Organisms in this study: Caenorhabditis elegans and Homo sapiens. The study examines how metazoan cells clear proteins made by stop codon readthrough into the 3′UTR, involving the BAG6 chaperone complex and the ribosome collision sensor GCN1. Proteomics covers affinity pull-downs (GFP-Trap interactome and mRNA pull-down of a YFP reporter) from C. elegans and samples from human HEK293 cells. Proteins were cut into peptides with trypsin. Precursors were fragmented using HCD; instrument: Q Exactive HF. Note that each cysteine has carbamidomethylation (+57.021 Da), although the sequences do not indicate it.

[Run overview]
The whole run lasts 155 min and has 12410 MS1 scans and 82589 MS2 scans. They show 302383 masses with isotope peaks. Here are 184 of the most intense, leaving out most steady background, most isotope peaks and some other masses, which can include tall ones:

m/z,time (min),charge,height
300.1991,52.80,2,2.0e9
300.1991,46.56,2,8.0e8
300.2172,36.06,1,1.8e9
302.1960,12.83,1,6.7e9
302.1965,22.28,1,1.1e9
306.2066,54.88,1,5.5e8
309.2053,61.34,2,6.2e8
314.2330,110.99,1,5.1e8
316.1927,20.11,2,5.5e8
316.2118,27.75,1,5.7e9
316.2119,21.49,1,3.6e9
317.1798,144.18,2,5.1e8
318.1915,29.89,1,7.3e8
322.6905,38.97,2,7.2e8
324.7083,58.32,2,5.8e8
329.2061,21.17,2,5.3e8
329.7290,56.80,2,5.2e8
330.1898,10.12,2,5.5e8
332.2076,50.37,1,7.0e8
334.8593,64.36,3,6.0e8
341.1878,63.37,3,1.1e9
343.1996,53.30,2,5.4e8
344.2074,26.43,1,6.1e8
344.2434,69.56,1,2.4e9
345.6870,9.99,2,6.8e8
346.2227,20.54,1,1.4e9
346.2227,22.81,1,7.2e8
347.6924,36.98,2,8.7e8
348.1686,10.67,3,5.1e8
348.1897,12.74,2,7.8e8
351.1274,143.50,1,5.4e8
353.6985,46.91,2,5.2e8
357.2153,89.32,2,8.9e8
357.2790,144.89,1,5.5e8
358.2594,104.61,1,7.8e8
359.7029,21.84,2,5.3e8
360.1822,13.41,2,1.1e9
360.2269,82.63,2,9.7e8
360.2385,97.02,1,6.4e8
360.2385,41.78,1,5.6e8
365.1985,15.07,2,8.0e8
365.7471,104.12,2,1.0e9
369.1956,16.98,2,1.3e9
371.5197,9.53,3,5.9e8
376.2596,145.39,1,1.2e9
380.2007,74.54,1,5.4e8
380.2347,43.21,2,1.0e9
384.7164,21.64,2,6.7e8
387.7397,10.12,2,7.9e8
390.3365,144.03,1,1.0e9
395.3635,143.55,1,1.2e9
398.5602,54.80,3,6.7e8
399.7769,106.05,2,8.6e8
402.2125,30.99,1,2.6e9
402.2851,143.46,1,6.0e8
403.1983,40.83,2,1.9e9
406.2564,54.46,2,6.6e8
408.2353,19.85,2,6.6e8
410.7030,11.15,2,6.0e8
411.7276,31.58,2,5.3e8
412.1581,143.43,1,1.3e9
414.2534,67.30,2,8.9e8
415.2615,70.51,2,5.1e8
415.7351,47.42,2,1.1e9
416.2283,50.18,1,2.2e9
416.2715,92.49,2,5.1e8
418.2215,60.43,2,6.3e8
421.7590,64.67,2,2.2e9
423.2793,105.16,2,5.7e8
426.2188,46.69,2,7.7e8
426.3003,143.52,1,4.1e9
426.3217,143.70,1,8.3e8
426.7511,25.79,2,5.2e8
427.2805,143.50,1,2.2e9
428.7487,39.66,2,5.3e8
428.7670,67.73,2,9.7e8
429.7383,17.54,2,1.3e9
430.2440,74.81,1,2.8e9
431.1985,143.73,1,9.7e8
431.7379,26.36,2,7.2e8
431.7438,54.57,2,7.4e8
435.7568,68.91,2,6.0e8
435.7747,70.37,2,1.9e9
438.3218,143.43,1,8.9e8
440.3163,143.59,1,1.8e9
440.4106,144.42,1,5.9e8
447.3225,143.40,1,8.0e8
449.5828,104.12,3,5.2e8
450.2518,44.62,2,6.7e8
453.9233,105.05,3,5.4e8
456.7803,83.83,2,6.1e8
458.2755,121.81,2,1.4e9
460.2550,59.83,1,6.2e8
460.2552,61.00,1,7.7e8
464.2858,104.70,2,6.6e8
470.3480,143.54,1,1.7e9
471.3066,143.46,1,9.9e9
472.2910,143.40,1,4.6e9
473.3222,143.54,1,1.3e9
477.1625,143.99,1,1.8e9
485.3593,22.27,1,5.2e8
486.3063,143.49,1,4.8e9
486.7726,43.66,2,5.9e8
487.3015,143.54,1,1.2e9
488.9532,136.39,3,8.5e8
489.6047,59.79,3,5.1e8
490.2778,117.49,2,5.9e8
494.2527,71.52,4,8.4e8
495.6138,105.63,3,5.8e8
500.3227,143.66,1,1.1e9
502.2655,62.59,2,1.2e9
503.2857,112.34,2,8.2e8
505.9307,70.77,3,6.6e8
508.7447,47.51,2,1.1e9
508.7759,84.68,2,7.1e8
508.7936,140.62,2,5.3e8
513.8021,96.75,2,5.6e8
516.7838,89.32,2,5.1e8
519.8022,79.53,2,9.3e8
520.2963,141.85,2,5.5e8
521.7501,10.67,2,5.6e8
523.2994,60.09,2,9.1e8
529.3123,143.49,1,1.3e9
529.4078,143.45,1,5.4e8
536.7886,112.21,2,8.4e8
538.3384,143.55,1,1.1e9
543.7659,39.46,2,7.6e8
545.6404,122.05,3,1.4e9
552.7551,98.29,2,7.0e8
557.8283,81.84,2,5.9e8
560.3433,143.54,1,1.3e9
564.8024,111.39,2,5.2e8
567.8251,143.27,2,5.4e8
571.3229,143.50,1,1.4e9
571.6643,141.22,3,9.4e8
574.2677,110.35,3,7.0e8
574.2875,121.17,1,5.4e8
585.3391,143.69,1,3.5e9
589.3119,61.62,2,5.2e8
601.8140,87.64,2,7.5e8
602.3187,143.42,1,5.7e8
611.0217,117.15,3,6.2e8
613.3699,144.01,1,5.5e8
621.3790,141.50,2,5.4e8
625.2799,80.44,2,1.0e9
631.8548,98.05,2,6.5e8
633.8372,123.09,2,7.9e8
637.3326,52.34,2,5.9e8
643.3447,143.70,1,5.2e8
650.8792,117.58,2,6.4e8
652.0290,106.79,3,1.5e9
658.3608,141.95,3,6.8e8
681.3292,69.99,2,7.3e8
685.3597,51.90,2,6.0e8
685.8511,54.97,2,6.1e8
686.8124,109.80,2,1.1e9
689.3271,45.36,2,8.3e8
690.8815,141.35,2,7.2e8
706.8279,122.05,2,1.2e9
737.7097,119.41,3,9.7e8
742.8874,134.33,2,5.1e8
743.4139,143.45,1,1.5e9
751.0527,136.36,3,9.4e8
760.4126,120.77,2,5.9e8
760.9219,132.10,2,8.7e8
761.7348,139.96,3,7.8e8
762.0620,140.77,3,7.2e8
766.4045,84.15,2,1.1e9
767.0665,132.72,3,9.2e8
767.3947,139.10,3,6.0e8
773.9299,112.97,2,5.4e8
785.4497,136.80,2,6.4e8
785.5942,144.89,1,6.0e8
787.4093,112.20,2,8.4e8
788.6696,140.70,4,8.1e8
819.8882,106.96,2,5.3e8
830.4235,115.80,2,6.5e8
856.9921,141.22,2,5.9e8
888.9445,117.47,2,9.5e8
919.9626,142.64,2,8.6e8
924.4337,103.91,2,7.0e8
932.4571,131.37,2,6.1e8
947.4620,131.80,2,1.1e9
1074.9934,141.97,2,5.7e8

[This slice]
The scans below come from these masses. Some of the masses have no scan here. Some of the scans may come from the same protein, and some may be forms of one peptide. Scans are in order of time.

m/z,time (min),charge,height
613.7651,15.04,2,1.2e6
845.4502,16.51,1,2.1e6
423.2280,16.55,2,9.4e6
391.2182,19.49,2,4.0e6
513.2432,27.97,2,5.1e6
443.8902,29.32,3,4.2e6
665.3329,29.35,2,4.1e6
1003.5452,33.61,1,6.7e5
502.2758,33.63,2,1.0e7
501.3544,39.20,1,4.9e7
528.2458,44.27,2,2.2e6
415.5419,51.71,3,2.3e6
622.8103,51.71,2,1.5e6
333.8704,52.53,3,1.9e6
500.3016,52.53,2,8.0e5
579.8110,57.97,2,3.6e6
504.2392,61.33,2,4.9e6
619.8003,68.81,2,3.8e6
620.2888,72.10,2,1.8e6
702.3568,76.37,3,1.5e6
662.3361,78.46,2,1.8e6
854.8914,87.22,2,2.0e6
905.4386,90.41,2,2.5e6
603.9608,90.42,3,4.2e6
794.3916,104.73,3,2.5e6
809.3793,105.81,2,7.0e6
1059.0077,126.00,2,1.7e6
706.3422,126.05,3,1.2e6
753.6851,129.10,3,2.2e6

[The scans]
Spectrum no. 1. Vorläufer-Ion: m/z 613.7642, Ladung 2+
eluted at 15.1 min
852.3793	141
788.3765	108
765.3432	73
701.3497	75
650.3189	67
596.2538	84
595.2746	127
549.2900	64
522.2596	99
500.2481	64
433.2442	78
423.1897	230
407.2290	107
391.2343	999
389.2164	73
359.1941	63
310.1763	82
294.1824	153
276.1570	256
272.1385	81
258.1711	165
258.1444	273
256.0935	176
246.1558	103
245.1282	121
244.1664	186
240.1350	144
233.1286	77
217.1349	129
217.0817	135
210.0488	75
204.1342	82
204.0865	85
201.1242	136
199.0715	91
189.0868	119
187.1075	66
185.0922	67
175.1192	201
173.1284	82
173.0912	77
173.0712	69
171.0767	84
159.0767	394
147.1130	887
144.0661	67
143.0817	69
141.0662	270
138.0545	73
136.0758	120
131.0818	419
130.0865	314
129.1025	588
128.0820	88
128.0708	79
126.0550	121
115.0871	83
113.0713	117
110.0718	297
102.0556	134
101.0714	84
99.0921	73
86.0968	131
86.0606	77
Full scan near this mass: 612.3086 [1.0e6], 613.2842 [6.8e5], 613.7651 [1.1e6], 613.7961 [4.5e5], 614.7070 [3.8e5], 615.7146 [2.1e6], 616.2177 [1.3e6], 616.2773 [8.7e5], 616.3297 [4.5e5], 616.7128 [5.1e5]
Best match: GTDTSDQVM[Oxidation]EK
Estimated confidence: secure
Interpreted peaks:
101.07,immonium Q
102.06,immonium E
129.10,y(1)-H2O
130.09,y(1)-NH3
131.08,a(2)
141.07,b(2)-H2O
147.11,y(1)
159.08,b(2)
256.09,b(3)-H2O
258.14,y(2)-H2O
276.16,y(2)
359.19,y(3)-CH4SO
423.19,y(3)
522.26,y(4)
650.32,y(5)
701.35,y(6)-CH4SO
765.34,y(6)
788.38,y(7)-CH4SO
852.38,y(7)

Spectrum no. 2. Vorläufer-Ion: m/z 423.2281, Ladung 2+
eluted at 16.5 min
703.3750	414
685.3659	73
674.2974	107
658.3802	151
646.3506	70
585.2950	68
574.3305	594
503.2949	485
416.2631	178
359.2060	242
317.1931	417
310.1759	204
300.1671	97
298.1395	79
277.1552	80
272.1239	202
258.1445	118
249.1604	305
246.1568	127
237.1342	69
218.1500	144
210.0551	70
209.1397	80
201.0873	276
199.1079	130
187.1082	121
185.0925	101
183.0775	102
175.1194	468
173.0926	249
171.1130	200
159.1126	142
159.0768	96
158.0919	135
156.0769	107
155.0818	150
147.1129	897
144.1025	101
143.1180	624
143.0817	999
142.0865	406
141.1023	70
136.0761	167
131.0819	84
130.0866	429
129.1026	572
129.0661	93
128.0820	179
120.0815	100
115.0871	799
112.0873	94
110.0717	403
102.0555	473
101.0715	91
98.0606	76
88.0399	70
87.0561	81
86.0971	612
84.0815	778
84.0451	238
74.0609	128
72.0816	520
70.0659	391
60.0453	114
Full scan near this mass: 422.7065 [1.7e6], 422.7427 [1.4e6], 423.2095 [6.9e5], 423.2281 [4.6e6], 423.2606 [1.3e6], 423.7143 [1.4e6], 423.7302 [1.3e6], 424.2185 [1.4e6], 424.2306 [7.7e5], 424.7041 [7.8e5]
Best match: AAEASVAAR
Estimated confidence: secure
Interpreted peaks:
60.05,immonium S
72.08,immonium V
84.05,immonium E-H2O
102.06,immonium E
112.09,immonium R-NH3
115.09,a(2)
143.08,b(2)
158.09,y(1)-NH3
175.12,y(1)
246.16,y(2)
258.14,internal ASV
272.12,b(3)
300.17,y(3)-NH3
317.19,y(3)
416.26,y(4)
503.29,y(5)
574.33,y(6)
685.37,y(7)-H2O
703.38,y(7)

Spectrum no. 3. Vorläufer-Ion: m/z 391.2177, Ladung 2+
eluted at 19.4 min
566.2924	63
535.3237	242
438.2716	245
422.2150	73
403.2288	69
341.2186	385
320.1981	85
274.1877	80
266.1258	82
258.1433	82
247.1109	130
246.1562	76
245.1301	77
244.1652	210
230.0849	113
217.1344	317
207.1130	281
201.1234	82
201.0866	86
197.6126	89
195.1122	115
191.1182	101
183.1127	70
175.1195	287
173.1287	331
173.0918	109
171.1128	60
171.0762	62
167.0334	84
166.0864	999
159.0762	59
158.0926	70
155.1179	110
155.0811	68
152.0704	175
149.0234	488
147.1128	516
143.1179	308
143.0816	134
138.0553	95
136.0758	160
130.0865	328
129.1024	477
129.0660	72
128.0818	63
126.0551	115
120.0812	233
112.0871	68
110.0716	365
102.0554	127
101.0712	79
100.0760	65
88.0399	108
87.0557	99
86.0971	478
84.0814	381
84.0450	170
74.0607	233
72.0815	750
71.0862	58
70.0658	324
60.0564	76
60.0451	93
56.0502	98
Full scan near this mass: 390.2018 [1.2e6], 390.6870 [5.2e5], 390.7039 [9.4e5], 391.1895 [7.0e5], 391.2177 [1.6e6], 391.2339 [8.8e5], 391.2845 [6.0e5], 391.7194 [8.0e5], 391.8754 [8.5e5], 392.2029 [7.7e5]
Best match: VM[Oxidation]PPPPK
Estimated confidence: secure
Interpreted peaks:
70.07,immonium P
72.08,immonium V
84.08,immonium K-NH3
129.10,y(1)-H2O
130.09,y(1)-NH3
147.11,y(1)
183.11,b(2)-CH4SO
244.17,y(2)
247.11,b(2)
341.22,y(3)
438.27,y(4)
535.32,y(5)

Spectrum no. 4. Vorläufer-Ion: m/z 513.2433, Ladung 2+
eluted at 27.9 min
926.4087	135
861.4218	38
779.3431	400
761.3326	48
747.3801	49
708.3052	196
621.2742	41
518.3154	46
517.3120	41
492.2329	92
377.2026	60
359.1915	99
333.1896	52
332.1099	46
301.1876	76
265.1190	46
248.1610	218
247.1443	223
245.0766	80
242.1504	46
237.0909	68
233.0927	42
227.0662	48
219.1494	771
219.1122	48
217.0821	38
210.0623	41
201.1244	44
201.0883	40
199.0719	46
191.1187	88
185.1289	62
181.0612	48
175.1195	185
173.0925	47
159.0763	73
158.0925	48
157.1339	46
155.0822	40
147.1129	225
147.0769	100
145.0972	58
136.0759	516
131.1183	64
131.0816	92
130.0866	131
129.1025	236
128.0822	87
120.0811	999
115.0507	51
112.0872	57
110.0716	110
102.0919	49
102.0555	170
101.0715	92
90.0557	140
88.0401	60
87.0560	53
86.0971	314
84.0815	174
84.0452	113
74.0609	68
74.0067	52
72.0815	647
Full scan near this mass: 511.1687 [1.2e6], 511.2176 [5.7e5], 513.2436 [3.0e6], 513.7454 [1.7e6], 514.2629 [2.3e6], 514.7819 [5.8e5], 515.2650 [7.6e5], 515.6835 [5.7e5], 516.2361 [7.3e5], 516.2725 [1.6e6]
Best match: VFASEDETK
Estimated confidence: secure
Interpreted peaks:
72.08,immonium V
74.06,immonium T
84.05,immonium E-H2O
84.08,immonium K-NH3
88.04,immonium D
102.06,immonium E
120.08,immonium F
129.10,y(1)-H2O
130.09,y(1)-NH3
131.08,internal AS-CO
147.11,y(1)
159.08,internal AS
191.12,internal FA-CO
199.07,internal SE-H2O
217.08,internal SE
219.11,internal FA
219.15,a(2)
227.07,internal ED-H2O
245.08,internal ED
247.14,b(2)
248.16,y(2)
332.11,internal SED
359.19,y(3)-H2O
377.20,y(3)
492.23,y(4)
621.27,y(5)
708.31,y(6)
761.33,y(7)-H2O
779.34,y(7)
926.41,y(8)

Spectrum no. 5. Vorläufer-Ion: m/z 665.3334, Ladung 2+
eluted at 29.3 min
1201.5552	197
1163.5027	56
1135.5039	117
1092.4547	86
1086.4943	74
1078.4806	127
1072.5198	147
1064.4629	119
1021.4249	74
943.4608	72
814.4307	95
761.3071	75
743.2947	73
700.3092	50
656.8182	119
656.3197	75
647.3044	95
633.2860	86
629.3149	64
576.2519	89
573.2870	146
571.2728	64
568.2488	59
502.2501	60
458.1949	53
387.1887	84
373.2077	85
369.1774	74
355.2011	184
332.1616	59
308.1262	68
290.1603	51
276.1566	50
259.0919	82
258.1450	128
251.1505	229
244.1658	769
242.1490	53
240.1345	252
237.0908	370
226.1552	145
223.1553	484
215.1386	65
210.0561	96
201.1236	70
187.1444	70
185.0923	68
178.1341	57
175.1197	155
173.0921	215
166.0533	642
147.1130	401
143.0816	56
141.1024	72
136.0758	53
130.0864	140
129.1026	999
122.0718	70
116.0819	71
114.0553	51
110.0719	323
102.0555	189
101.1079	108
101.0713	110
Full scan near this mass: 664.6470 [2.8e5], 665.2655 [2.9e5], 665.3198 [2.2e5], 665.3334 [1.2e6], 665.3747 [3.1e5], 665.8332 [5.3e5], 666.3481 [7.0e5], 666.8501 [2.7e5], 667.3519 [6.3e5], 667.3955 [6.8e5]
Best match: KEEELQAEEPK
Estimated confidence: secure
Interpreted peaks:
101.07,immonium Q
101.11,a(1)
102.06,immonium E
129.10,y(1)-H2O
130.09,y(1)-NH3
147.11,y(1)
226.16,y(2)-H2O
240.13,b(2)-H2O
244.17,y(2)
258.15,b(2)
355.20,y(3)-H2O
369.18,b(3)-H2O
373.21,y(3)
387.19,b(3)
502.25,y(4)
573.29,y(5)
629.31,b(5)
656.32,parent-H2O++
656.82,parent-NH3++
814.43,y(7)
1072.52,y(9)
1086.49,b(9)
1201.56,y(10)

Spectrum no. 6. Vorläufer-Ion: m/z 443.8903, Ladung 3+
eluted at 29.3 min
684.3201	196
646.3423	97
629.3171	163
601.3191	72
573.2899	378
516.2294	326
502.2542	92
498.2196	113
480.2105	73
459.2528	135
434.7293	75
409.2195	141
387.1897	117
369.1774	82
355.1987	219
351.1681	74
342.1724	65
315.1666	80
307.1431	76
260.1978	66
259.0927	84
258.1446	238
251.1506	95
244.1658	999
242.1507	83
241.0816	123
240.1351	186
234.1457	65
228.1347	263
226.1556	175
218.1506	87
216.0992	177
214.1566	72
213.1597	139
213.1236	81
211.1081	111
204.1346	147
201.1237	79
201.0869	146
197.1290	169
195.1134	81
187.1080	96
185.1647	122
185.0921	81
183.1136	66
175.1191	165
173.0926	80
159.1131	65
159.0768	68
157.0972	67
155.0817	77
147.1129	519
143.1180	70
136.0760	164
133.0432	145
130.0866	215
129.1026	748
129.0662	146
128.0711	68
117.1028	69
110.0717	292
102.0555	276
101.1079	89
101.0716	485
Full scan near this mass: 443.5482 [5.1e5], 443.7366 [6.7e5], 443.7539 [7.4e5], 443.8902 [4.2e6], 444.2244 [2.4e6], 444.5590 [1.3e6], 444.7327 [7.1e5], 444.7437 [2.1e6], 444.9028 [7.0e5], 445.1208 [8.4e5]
The same neutral mass as scan 5, in a different charge state and at about the same time. Recurring here: that scan's b(2), b(3), b(5), y(1), y(2), y(4) and y(5).
Best match: KEEELQAEEPK
Estimated confidence: secure
Interpreted peaks:
101.07,immonium Q
101.11,a(1)
102.06,immonium E
129.10,y(1)-H2O
130.09,y(1)-NH3
147.11,y(1)
173.09,internal AE-CO
185.09,b(3)-H2O++
187.11,y(3)++
201.09,internal AE
214.16,internal LQ-CO
226.16,y(2)-H2O
240.14,b(2)-H2O
241.08,internal EE-H2O
242.15,internal LQ
244.17,y(2)
258.14,b(2)
259.09,internal EE
315.17,b(5)++
342.17,y(6)-H2O++
355.20,y(3)-H2O
369.18,b(3)-H2O
387.19,b(3)
498.22,b(4)-H2O
502.25,y(4)
516.23,b(4)
573.29,y(5)
601.32,a(5)
629.32,b(5)
684.32,y(6)-NH3

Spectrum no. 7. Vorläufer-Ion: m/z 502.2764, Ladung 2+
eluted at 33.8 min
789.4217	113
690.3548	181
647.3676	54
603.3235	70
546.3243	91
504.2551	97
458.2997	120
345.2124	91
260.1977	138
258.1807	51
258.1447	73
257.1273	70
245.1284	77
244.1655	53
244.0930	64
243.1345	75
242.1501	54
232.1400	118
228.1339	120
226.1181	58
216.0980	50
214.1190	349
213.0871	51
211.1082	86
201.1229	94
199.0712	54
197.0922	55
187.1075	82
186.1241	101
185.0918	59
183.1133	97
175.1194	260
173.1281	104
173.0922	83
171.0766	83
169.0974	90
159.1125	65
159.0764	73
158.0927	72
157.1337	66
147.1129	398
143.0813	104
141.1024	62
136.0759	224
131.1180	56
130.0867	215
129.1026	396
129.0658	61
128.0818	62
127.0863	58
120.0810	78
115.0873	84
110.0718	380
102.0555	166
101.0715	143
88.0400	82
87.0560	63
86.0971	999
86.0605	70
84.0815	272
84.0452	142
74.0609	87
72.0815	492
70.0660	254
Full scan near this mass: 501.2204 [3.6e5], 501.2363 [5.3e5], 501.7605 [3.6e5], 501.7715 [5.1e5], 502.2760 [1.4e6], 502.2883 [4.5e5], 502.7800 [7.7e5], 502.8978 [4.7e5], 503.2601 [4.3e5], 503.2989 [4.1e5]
Best match: LNETSAQLK
Estimated confidence: secure
Interpreted peaks:
74.06,immonium T
84.05,immonium E-H2O
84.08,immonium K-NH3
86.10,immonium L/I
87.06,immonium N
101.07,immonium Q
102.06,immonium E
129.10,y(1)-H2O
130.09,y(1)-NH3
147.11,y(1)
211.11,b(2)-NH3
228.13,b(2)
260.20,y(2)
546.32,y(5)
647.37,y(6)

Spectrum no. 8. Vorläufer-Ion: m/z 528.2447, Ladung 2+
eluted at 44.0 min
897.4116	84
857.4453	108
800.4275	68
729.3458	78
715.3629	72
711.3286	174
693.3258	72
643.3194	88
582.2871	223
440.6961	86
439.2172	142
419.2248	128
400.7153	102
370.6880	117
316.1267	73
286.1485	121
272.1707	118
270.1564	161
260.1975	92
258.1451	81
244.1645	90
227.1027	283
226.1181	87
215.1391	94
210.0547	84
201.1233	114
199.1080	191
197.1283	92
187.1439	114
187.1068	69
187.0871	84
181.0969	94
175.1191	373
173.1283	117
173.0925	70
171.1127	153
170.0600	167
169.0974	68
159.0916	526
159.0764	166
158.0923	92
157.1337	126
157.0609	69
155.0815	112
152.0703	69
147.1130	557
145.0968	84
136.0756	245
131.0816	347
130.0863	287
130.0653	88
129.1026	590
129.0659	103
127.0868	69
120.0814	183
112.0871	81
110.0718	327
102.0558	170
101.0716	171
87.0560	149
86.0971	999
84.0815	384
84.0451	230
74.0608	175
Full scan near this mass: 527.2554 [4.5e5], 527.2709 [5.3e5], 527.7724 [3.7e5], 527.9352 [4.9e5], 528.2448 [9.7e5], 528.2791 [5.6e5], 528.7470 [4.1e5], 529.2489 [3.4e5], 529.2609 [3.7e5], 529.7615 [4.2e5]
Best match: SAWEYSGQK
Estimated confidence: secure
Interpreted peaks:
84.05,immonium E-H2O
84.08,immonium K-NH3
101.07,immonium Q
102.06,immonium E
129.10,y(1)-H2O
130.09,y(1)-NH3
131.08,a(2)
136.08,immonium Y
147.11,y(1)
159.08,b(2)
159.09,immonium W
258.15,y(2)-NH3
419.22,y(4)
440.70,y(7)-NH3++
582.29,y(5)
693.33,y(6)-H2O
711.33,y(6)
897.41,y(7)

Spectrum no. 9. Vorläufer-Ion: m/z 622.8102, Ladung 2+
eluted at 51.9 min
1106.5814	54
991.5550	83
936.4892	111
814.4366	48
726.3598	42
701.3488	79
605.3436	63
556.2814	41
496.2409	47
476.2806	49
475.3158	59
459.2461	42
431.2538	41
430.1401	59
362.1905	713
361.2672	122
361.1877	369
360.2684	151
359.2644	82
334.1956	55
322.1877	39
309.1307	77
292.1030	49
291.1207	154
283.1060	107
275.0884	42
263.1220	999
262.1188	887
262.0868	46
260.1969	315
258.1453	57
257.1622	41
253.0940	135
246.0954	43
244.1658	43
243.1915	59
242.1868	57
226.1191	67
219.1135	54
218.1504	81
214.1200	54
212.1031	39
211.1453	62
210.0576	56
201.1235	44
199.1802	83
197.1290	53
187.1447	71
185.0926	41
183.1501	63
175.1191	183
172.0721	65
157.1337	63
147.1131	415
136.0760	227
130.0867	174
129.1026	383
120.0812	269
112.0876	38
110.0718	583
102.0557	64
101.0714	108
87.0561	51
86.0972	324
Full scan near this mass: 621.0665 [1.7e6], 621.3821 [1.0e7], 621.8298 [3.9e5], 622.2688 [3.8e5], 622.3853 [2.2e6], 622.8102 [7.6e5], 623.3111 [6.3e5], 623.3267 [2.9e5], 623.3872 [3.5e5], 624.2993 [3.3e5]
Best match: GNHPIMVDYAK
Estimated confidence: secure
Interpreted peaks:
86.10,immonium L/I
87.06,immonium N
110.07,immonium H
129.10,y(1)-H2O
130.09,y(1)-NH3
136.08,immonium Y
147.11,y(1)
172.07,b(2)
201.12,y(2)-NH3
218.15,y(2)
291.12,b(3)-H2O
292.10,b(3)-NH3
309.13,b(3)
496.24,y(4)
556.28,internal PIMVD
936.49,y(8)

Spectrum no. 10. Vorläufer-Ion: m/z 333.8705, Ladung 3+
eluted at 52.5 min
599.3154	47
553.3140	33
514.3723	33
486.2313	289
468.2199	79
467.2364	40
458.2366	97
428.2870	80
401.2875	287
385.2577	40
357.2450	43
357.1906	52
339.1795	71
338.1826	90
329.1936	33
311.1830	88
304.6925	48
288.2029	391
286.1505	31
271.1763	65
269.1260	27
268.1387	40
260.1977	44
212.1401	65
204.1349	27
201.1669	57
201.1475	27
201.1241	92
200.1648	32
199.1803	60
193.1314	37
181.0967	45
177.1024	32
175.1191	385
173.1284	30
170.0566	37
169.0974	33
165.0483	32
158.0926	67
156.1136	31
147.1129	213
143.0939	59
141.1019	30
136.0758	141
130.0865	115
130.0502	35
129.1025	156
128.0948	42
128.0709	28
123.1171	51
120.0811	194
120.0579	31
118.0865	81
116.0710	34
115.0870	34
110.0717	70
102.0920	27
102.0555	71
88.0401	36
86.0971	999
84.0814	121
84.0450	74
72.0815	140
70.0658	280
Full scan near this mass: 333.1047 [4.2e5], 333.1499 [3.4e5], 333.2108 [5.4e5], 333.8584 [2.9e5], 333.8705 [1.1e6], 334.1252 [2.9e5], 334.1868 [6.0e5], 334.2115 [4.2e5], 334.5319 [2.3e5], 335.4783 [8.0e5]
Best match: ERAEILLR
Estimated confidence: probable
Interpreted peaks:
84.05,immonium E-H2O
86.10,immonium L/I
102.06,a(1)
158.09,y(1)-NH3
175.12,y(1)
201.15,y(3)++
268.14,b(2)-H2O
269.13,b(2)-NH3
271.18,y(2)-NH3
286.15,b(2)
288.20,y(2)
329.19,a(3)
339.18,b(3)-H2O
357.19,b(3)
401.29,y(3)
458.24,a(4)
468.22,b(4)-H2O
486.23,b(4)
514.37,y(4)
599.32,b(5)

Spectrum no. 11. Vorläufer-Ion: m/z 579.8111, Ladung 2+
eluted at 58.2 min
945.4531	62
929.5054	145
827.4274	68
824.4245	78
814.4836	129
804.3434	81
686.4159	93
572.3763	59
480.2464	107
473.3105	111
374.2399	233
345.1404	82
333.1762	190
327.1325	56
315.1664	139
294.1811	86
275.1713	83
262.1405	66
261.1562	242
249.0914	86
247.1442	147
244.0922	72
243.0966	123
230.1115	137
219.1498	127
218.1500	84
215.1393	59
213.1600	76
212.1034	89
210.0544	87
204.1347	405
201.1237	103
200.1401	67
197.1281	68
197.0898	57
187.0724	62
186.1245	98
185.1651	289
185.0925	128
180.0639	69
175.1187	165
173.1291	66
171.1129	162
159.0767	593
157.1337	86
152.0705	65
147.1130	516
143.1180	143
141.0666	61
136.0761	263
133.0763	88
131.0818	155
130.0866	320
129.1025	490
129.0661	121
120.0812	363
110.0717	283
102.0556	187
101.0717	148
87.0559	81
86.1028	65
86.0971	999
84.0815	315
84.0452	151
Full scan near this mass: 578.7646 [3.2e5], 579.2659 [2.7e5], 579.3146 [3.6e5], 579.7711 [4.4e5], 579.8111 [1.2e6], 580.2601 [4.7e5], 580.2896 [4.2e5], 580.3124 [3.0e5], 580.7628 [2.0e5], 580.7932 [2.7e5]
Best match: TGADGANVVLGGK
Estimated confidence: secure
Interpreted peaks:
84.08,immonium K-NH3
86.10,immonium L/I
87.06,immonium N
101.07,internal GA-CO
129.07,internal GA
129.10,y(1)-H2O
130.09,y(1)-NH3
131.08,a(2)
141.07,b(2)-H2O
143.12,internal LG-CO
147.11,y(1)
159.08,b(2)
171.11,internal LG
185.17,internal VL-CO
186.12,y(2)-H2O
187.07,internal AD
204.13,y(2)
212.10,b(3)-H2O
213.16,internal VL
230.11,b(3)
244.09,internal GAD
261.16,y(3)
327.13,b(4)-H2O
345.14,b(4)
374.24,y(4)
473.31,y(5)
572.38,y(6)
686.42,y(7)
814.48,y(9)
929.51,y(10)

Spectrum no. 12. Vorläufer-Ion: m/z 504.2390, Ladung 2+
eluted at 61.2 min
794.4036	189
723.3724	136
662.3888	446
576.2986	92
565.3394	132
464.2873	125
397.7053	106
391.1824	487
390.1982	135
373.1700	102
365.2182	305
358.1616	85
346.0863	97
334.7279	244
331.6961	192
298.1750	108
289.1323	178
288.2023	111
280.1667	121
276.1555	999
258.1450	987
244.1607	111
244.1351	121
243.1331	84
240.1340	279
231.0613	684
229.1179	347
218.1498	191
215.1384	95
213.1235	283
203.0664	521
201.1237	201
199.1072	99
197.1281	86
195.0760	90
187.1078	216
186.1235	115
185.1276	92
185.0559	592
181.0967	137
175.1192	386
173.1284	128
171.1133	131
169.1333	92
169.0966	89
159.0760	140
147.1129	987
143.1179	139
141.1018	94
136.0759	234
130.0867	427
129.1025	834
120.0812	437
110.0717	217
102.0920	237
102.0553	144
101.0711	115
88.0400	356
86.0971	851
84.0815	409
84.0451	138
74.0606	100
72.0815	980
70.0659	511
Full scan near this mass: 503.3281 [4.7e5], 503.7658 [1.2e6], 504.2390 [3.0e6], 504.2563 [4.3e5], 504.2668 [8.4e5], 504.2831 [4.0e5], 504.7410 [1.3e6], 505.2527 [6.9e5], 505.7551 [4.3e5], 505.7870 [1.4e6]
Best match: DDDPTVFAK
Estimated confidence: secure
Interpreted peaks:
70.07,immonium P
72.08,immonium V
74.06,immonium T
84.08,immonium K-NH3
88.04,a(1)
120.08,immonium F
129.10,y(1)-H2O
130.09,y(1)-NH3
147.11,y(1)
201.12,y(2)-NH3
203.07,a(2)
218.15,y(2)
231.06,b(2)
280.17,internal PTV-H2O
298.18,internal PTV
331.70,y(6)++
346.09,b(3)
365.22,y(3)
464.29,y(4)
565.34,y(5)
662.39,y(6)

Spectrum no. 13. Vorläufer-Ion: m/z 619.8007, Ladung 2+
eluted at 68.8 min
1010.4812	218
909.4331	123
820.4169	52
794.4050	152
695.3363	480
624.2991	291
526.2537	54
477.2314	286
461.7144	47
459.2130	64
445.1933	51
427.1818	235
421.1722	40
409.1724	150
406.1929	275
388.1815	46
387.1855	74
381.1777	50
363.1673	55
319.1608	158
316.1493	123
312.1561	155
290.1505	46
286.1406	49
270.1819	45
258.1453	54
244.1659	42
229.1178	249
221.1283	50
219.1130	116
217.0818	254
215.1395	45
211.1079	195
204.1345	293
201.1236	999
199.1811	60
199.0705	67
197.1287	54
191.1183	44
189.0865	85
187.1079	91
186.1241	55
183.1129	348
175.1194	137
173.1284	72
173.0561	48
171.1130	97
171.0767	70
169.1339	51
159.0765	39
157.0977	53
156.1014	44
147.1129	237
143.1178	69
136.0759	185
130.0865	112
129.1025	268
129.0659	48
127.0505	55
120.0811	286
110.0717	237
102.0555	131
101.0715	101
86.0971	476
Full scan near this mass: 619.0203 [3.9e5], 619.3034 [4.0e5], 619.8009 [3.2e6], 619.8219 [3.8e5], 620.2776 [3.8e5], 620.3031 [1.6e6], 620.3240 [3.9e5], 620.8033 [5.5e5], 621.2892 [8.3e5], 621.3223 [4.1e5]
Best match: EVTDVAFASDGK
Estimated confidence: secure
Interpreted peaks:
102.06,a(1)
120.08,immonium F
129.10,y(1)-H2O
130.09,y(1)-NH3
143.12,internal VA-CO
147.11,y(1)
159.08,internal AS
171.11,internal VA
173.06,internal DG
186.12,y(2)-H2O
187.11,y(2)-NH3
189.09,internal TD-CO
191.12,internal AF-CO
199.07,internal TD-H2O
201.12,a(2)
204.13,y(2)
211.11,b(2)-H2O
217.08,internal TD
219.11,internal AF
229.12,b(2)
286.14,internal DVA
290.15,internal AFA
312.16,b(3)-H2O
316.15,internal VTD
319.16,y(3)
387.19,internal TDVA
388.18,y(4)-H2O
406.19,y(4)
421.17,internal FASD
427.18,b(4)-H2O
445.19,b(4)
477.23,y(5)
526.25,b(5)-H2O
624.30,y(6)
695.34,y(7)
794.41,y(8)
909.43,y(9)
1010.48,y(10)

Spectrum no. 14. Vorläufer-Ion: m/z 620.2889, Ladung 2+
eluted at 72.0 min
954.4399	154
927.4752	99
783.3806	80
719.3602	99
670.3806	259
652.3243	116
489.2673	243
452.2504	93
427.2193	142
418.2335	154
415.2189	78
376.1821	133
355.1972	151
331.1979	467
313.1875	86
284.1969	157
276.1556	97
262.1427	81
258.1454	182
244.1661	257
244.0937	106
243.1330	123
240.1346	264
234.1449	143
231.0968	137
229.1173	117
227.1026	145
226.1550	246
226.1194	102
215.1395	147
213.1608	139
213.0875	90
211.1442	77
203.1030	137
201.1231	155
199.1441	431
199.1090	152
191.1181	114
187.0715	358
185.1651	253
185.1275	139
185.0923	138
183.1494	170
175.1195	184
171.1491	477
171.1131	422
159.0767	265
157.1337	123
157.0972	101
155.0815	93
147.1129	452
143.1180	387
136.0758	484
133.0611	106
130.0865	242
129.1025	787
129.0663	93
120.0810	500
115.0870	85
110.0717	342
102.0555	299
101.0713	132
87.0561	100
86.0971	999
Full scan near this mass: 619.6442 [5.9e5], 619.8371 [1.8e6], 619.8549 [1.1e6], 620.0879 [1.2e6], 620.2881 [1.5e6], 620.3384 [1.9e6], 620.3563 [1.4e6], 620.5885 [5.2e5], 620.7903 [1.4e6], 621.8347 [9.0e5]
Best match: DAVGNMYLNDK
Estimated confidence: secure
Interpreted peaks:
86.10,immonium L/I
87.06,immonium N
129.10,y(1)-H2O
130.09,y(1)-NH3
136.08,immonium Y
147.11,y(1)
159.08,a(2)
187.07,b(2)
258.15,a(3)
262.14,y(2)
376.18,y(3)
489.27,y(4)
652.32,y(5)
783.38,y(6)
954.44,y(8)

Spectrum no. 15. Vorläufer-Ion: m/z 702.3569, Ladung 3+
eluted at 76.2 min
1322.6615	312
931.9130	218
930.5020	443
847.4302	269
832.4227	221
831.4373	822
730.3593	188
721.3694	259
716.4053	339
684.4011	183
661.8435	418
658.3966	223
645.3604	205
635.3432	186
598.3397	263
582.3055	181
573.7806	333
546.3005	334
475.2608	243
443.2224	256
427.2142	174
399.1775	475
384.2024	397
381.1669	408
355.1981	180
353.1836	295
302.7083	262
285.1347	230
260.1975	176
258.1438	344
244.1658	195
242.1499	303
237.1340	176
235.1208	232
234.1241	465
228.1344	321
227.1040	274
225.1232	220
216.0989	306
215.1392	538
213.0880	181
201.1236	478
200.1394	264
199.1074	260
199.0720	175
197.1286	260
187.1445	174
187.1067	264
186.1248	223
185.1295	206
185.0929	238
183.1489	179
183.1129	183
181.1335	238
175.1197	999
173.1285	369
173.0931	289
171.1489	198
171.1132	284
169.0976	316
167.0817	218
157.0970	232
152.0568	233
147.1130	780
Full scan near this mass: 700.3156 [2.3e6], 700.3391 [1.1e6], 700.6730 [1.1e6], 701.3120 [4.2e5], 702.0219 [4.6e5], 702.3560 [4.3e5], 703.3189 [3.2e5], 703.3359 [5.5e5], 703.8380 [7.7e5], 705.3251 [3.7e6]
Best match: NFHFVHPSAHVDAVAAGTAR with an M+1 precursor
Estimated confidence: probable
Interpreted peaks:
175.12,y(1)
234.12,a(2)
242.15,internal AVA
381.17,b(3)-H2O
384.20,internal HFV
399.18,b(3)
475.26,y(5)
546.30,y(6)
645.36,y(7)
661.84,y(14)++
716.41,y(8)
721.37,y(15)-H2O++
730.36,b(13)++
831.44,y(9)
930.50,y(10)
1322.66,y(14)

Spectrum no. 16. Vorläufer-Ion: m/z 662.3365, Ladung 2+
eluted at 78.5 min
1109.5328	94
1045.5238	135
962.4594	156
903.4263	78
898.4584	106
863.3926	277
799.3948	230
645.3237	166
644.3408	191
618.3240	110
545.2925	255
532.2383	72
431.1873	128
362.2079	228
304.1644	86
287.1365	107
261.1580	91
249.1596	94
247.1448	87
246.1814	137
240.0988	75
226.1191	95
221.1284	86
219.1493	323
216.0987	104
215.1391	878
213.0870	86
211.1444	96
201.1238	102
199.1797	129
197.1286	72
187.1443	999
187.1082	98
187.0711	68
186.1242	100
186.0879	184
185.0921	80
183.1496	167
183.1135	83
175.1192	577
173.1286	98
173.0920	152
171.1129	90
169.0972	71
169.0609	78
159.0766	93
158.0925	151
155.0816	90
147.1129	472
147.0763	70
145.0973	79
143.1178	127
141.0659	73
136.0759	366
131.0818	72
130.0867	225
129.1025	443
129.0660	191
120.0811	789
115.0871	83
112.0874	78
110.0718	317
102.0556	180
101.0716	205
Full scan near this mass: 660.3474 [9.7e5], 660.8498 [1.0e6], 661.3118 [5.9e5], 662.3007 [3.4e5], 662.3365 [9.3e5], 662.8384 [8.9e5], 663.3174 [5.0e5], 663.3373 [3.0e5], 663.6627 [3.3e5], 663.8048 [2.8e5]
Best match: TLFVGNM[Oxidation]PSDVK
Estimated confidence: secure
Interpreted peaks:
120.08,immonium F
129.10,y(1)-H2O
130.09,y(1)-NH3
147.11,y(1)
187.14,a(2)
197.13,b(2)-H2O
215.14,b(2)
246.18,y(2)
304.16,internal FVG
362.21,b(3)
545.29,y(5)
799.39,y(8)-CH4SO
863.39,y(8)
898.46,y(9)-CH4SO
962.46,y(9)
1109.53,y(10)

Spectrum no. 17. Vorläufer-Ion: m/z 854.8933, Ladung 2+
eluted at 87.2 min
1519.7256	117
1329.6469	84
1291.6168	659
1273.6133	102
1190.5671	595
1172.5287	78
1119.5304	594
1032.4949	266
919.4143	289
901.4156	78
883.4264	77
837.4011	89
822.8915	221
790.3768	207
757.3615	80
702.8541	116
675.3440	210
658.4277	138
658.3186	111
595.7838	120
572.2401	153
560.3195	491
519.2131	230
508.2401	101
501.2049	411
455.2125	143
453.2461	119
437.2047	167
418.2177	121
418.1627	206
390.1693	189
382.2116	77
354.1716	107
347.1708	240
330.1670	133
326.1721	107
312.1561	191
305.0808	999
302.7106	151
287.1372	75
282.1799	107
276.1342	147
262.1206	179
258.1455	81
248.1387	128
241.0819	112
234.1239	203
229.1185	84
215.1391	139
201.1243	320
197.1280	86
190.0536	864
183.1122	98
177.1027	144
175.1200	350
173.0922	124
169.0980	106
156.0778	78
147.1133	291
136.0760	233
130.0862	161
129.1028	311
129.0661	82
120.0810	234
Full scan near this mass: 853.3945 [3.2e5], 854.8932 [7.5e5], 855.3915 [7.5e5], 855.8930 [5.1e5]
Best match: [Acetyl]-M[Oxidation]DLTASLEDDQREK
Estimated confidence: secure
Interpreted peaks:
129.10,y(1)-H2O
130.09,y(1)-NH3
147.11,y(1)
173.09,internal TA
183.11,internal SL-H2O
190.05,b(1)
197.13,internal LT-H2O
201.12,internal SL
215.14,internal LT
229.12,internal DL
241.08,b(2)-CH4SO
258.15,y(2)-H2O
305.08,b(2)
312.16,internal DLT-H2O
330.17,internal DLT
390.17,a(3)
418.16,b(3)
455.21,b(4)-CH4SO
501.20,b(4)-H2O
508.24,y(8)-NH3++
519.21,b(4)
560.32,y(4)
572.24,b(5)-H2O
595.78,y(10)++
658.32,y(5)-NH3
675.34,y(5)
702.85,y(12)++
822.89,parent-CH4SO++
919.41,b(8)
1032.49,y(8)
1119.53,y(9)
1190.57,y(10)
1273.61,y(11)-H2O
1291.62,y(11)
1519.73,y(13)

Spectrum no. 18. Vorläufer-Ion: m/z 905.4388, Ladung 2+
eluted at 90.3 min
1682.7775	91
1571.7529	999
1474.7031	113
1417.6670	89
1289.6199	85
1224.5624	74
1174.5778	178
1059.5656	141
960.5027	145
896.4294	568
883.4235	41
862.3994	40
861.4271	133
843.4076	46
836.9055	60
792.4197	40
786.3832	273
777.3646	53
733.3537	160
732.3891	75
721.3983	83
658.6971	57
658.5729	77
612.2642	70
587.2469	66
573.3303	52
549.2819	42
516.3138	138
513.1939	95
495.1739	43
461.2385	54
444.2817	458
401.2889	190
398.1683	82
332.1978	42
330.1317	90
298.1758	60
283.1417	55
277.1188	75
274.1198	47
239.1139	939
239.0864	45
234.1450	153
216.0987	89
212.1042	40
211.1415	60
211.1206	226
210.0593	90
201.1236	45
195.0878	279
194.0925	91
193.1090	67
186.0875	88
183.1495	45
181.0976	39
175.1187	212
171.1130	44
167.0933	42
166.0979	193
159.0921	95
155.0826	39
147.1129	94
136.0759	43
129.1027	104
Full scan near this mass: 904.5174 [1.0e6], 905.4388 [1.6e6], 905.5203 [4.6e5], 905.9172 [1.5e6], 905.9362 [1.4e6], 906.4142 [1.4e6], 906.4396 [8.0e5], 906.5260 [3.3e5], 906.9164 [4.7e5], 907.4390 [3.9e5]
Best match: HTPGGADDVVETDDLIR
Estimated confidence: secure
Interpreted peaks:
155.08,internal PG
175.12,y(1)
186.09,internal GGA
211.12,a(2)
212.10,internal PGG
239.11,b(2)
283.14,internal PGGA
330.13,internal DDV
398.17,internal PGGAD
401.29,y(3)
513.19,internal PGGADD
516.31,y(4)
732.39,y(6)
786.38,y(15)++
836.91,y(16)++
861.43,y(7)
896.43,parent-H2O++
960.50,y(8)
1059.57,y(9)
1289.62,y(11)
1474.70,y(14)
1571.75,y(15)

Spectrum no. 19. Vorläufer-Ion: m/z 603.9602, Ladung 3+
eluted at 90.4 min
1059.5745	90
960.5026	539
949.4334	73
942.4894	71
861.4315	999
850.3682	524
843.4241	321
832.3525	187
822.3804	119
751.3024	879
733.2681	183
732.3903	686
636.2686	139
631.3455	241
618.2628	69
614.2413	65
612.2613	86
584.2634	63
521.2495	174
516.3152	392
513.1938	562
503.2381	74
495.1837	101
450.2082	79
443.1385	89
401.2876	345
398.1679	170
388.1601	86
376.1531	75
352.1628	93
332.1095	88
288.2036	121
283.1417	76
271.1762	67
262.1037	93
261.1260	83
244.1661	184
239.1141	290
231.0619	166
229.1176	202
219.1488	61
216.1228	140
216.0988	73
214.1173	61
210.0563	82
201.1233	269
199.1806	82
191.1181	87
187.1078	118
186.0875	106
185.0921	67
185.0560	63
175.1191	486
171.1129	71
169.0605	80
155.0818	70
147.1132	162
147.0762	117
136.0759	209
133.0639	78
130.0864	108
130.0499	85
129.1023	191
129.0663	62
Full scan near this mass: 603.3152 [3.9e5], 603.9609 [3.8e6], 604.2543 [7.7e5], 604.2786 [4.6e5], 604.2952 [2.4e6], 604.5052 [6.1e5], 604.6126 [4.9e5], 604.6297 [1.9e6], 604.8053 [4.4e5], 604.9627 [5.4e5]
The same neutral mass as scan 18, at another charge and at about the same time. Shared peaks include that scan's b(2), y(1), y(3), y(4), y(6), y(7), y(8) and y(9).
Best match: HTPGGADDVVETDDLIR
Estimated confidence: secure
Interpreted peaks:
129.07,internal GA
155.08,internal PG
175.12,y(1)
186.09,internal GGA
201.12,internal VE-CO
229.12,internal VE
231.06,internal DD
239.11,b(2)
261.13,b(6)++
271.18,y(2)-NH3
283.14,internal PGGA
288.20,y(2)
332.11,internal TDD
376.15,b(8)++
398.17,internal PGGAD
401.29,y(3)
450.21,b(5)
503.24,b(6)-H2O
513.19,internal PGGADD
516.32,y(4)
521.25,b(6)
618.26,b(7)-H2O
631.35,y(5)
636.27,b(7)
732.39,y(6)
751.30,b(8)
822.38,a(9)
832.35,b(9)-H2O
843.42,y(7)-H2O
850.37,b(9)
861.43,y(7)
942.49,y(8)-H2O
949.43,b(10)
960.50,y(8)
1059.57,y(9)

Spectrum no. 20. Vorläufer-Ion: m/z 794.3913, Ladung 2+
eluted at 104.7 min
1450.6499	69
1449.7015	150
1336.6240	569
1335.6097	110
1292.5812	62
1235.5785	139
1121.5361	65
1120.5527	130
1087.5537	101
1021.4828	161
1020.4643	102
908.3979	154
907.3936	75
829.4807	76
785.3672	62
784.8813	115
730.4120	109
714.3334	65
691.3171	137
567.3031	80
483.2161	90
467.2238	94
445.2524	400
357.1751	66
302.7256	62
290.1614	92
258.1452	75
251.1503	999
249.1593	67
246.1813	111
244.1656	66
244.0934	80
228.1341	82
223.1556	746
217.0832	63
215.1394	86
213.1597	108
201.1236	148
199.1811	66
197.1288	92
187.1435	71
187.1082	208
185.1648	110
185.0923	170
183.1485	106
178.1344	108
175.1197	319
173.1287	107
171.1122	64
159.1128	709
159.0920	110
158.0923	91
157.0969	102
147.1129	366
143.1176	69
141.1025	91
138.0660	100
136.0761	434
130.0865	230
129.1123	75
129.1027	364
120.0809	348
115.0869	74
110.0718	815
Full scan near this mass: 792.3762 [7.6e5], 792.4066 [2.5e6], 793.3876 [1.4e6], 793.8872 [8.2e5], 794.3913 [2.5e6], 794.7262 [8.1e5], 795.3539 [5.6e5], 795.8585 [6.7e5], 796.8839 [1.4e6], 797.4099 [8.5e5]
Best match: HLTDVLTDMDGNVR with an M+2 precursor
Estimated confidence: secure
Interpreted peaks:
110.07,immonium H
129.11,immonium R
158.09,y(1)-NH3
175.12,y(1)
223.16,a(2)
251.15,b(2)
445.25,y(4)
467.22,b(4)
691.32,y(6)
784.88,parent-NH3++
907.39,y(8)
908.40,y(8) isotope
1020.46,y(9)
1335.61,y(12)
1336.62,y(12) isotope

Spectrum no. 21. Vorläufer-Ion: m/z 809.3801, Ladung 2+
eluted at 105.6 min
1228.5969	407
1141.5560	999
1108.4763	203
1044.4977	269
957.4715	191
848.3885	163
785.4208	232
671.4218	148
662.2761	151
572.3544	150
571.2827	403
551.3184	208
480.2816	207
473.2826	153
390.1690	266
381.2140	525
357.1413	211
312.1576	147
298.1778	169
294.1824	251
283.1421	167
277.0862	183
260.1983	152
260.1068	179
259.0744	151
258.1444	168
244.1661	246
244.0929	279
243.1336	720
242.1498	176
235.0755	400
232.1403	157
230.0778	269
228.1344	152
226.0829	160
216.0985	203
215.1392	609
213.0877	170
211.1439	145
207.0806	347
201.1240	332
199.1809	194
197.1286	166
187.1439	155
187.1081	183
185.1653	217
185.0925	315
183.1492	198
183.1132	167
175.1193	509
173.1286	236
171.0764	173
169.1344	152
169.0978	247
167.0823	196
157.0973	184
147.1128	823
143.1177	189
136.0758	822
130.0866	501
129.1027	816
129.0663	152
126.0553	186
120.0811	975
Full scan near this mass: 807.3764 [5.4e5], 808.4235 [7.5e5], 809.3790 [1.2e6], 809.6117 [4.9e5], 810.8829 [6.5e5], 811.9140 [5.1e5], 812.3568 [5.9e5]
Best match: LEM[Oxidation]SPSGDSFAVSFK
Estimated confidence: secure
Interpreted peaks:
120.08,immonium F
129.10,y(1)-H2O
130.09,y(1)-NH3
147.11,y(1)
157.10,internal SP-CO
167.08,internal SP-H2O
169.10,internal VS-H2O
185.09,internal SP
187.11,internal VS
207.08,internal M[Oxidation]S-CO
215.14,a(2)
235.08,internal M[Oxidation]S
243.13,b(2)
258.14,internal AVS
259.07,internal EM[Oxidation]-H2O
277.09,internal EM[Oxidation]
294.18,y(2)
357.14,internal PSGD
381.21,y(3)
390.17,b(3)
480.28,y(4)
551.32,y(5)
571.28,y(11)++
785.42,y(7)
957.47,y(9)
1044.50,y(10)
1141.56,y(11)
1228.60,y(12)

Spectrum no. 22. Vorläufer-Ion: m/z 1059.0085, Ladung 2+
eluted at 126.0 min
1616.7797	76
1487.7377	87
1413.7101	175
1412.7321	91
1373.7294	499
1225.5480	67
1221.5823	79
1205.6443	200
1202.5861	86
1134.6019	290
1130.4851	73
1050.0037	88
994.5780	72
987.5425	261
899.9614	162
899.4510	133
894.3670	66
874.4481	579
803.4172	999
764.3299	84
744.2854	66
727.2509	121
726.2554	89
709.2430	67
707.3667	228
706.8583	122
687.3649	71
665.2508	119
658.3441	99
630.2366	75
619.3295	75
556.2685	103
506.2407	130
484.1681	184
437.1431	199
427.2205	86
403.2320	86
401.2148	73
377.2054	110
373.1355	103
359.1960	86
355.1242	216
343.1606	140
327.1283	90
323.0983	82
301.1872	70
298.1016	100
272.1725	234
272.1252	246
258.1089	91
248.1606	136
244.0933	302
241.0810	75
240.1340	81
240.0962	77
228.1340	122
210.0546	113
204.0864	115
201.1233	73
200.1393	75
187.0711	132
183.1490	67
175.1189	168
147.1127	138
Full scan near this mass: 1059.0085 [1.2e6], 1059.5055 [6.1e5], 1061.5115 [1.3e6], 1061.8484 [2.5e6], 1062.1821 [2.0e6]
Best match: QEGGEENPAAFIAPSIEETK
Estimated confidence: secure
Interpreted peaks:
147.11,y(1)
187.07,internal EG
201.12,internal SI
240.10,b(2)-H2O
240.13,internal PAA
241.08,b(2)-NH3
244.09,internal EN
248.16,y(2)
258.11,b(2)
298.10,b(3)-NH3
355.12,b(4)-NH3
359.20,y(3)-H2O
373.14,internal EEN
377.21,y(3)
403.23,internal AAFI
427.22,internal PSIE
484.17,b(5)-NH3
506.24,y(4)
619.33,y(5)
630.24,b(6)
687.36,y(13)++
727.25,b(7)-NH3
744.29,b(7)
803.42,y(7)
874.45,y(8)
894.37,b(9)-H2O
987.54,y(9)
1050.00,parent-H2O++
1130.49,b(11)
1134.60,y(10)
1205.64,y(11)
1225.55,b(12)-H2O
1373.73,y(13)

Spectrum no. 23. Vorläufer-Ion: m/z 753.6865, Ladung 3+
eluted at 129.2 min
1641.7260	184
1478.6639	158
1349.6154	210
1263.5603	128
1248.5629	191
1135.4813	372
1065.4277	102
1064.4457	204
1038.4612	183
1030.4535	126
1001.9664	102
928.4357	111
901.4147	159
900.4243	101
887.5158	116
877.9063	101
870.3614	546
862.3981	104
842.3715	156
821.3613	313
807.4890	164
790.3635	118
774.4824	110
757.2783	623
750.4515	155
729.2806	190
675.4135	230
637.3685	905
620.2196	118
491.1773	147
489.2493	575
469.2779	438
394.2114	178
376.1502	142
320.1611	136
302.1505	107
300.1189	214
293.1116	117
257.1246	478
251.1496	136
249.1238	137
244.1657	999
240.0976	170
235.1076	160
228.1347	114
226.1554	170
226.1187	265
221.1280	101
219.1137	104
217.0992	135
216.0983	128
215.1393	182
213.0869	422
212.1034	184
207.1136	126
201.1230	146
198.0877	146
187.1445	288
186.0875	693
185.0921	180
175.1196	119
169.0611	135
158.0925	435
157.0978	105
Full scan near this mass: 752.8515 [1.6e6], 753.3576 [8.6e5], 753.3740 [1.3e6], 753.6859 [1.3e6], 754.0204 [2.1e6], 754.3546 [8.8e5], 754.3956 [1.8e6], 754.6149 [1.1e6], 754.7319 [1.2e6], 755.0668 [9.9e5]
Best match: NAAFTIYETLANCGDRDAEK
Estimated confidence: secure
Interpreted peaks:
158.09,a(2)
169.06,b(2)-NH3
186.09,b(2)
240.10,b(3)-NH3
257.12,b(3)
302.15,internal AFT-H2O
320.16,internal AFT
790.36,y(7)
821.36,y(14)++
877.91,y(15)++
928.44,y(16)++
1001.97,y(17)++
1064.45,y(9)
1135.48,y(10)
1248.56,y(11)
1349.62,y(12)
1478.66,y(13)
1641.73,b(15)

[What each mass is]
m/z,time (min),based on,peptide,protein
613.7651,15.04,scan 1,GTDTSDQVM[Oxidation]EK,ubxn-3
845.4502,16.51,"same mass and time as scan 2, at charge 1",AAEASVAAR,ccar-1
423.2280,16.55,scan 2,AAEASVAAR,ccar-1
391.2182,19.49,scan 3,VM[Oxidation]PPPPK,ccar-1
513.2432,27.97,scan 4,VFASEDETK,WD_REPEATS_REGION domain-containing protein (G5EFD7)
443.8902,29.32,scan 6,KEEELQAEEPK,ccar-1
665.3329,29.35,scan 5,KEEELQAEEPK,ccar-1
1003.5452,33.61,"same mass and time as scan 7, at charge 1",LNETSAQLK,ccar-1
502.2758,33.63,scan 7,LNETSAQLK,ccar-1
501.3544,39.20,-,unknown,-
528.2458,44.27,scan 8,SAWEYSGQK,alh-6
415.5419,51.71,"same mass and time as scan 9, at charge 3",GNHPIMVDYAK,grld-1
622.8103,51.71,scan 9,GNHPIMVDYAK,grld-1
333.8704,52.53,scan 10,ERAEILLR,alh-6
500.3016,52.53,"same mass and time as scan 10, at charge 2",ERAEILLR,alh-6
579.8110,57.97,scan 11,TGADGANVVLGGK,alh-6
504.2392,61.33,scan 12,DDDPTVFAK,C24A3.2
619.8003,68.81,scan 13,EVTDVAFASDGK,WD_REPEATS_REGION domain-containing protein (G5EFD7)
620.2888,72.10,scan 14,DAVGNMYLNDK,alh-6
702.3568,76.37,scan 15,NFHFVHPSAHVDAVAAGTAR with an M+1 precursor,alh-6
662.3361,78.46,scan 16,TLFVGNM[Oxidation]PSDVK,grld-1
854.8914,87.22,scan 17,[Acetyl]-M[Oxidation]DLTASLEDDQREK,ubxn-3
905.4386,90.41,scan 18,HTPGGADDVVETDDLIR,ccar-1
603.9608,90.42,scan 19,HTPGGADDVVETDDLIR,ccar-1
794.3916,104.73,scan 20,HLTDVLTDMDGNVR with an M+2 precursor,ccar-1
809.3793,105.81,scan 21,LEM[Oxidation]SPSGDSFAVSFK,WD_REPEATS_REGION domain-containing protein (G5EFD7)
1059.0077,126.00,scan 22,QEGGEENPAAFIAPSIEETK,ccar-1
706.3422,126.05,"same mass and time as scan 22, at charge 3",QEGGEENPAAFIAPSIEETK,ccar-1
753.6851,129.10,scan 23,NAAFTIYETLANCGDRDAEK,ccar-1

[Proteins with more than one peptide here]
- Scans 1 and 17: 2 peptides of UBX domain-containing protein 3 (ubxn-3, H2L056). These scans cover residues 1-14 and 430-440 of its 613 residues.
- Scans 2, 3, 5, 6, 7, 18, 19, 20, 22 and 23: 8 peptides of SAP domain-containing ribonucleoprotein (ccar-1, A0A0S4XR43). These scans cover residues 597-607, 692-700, 714-733, 832-851, 973-1003, 1100-1108 and 1138-1144 of its 1215 residues.
- Scans 4, 13 and 21: 3 peptides of WD_REPEATS_REGION domain-containing protein (CELE_F46C5.9, G5EFD7). These scans cover residues 93-104, 343-357 and 362-370 of its 451 residues.
- Scans 8, 10, 11, 14 and 15: 5 peptides of Multifunctional fusion protein (alh-6, G5EC31). These scans cover residues 123-130, 319-347, 408-420 and 499-509 of its 563 residues.
- Scans 9 and 16: 2 peptides of RRM domain-containing protein (grld-1, H2KYB8). These scans cover residues 170-181 and 314-324 of its 520 residues.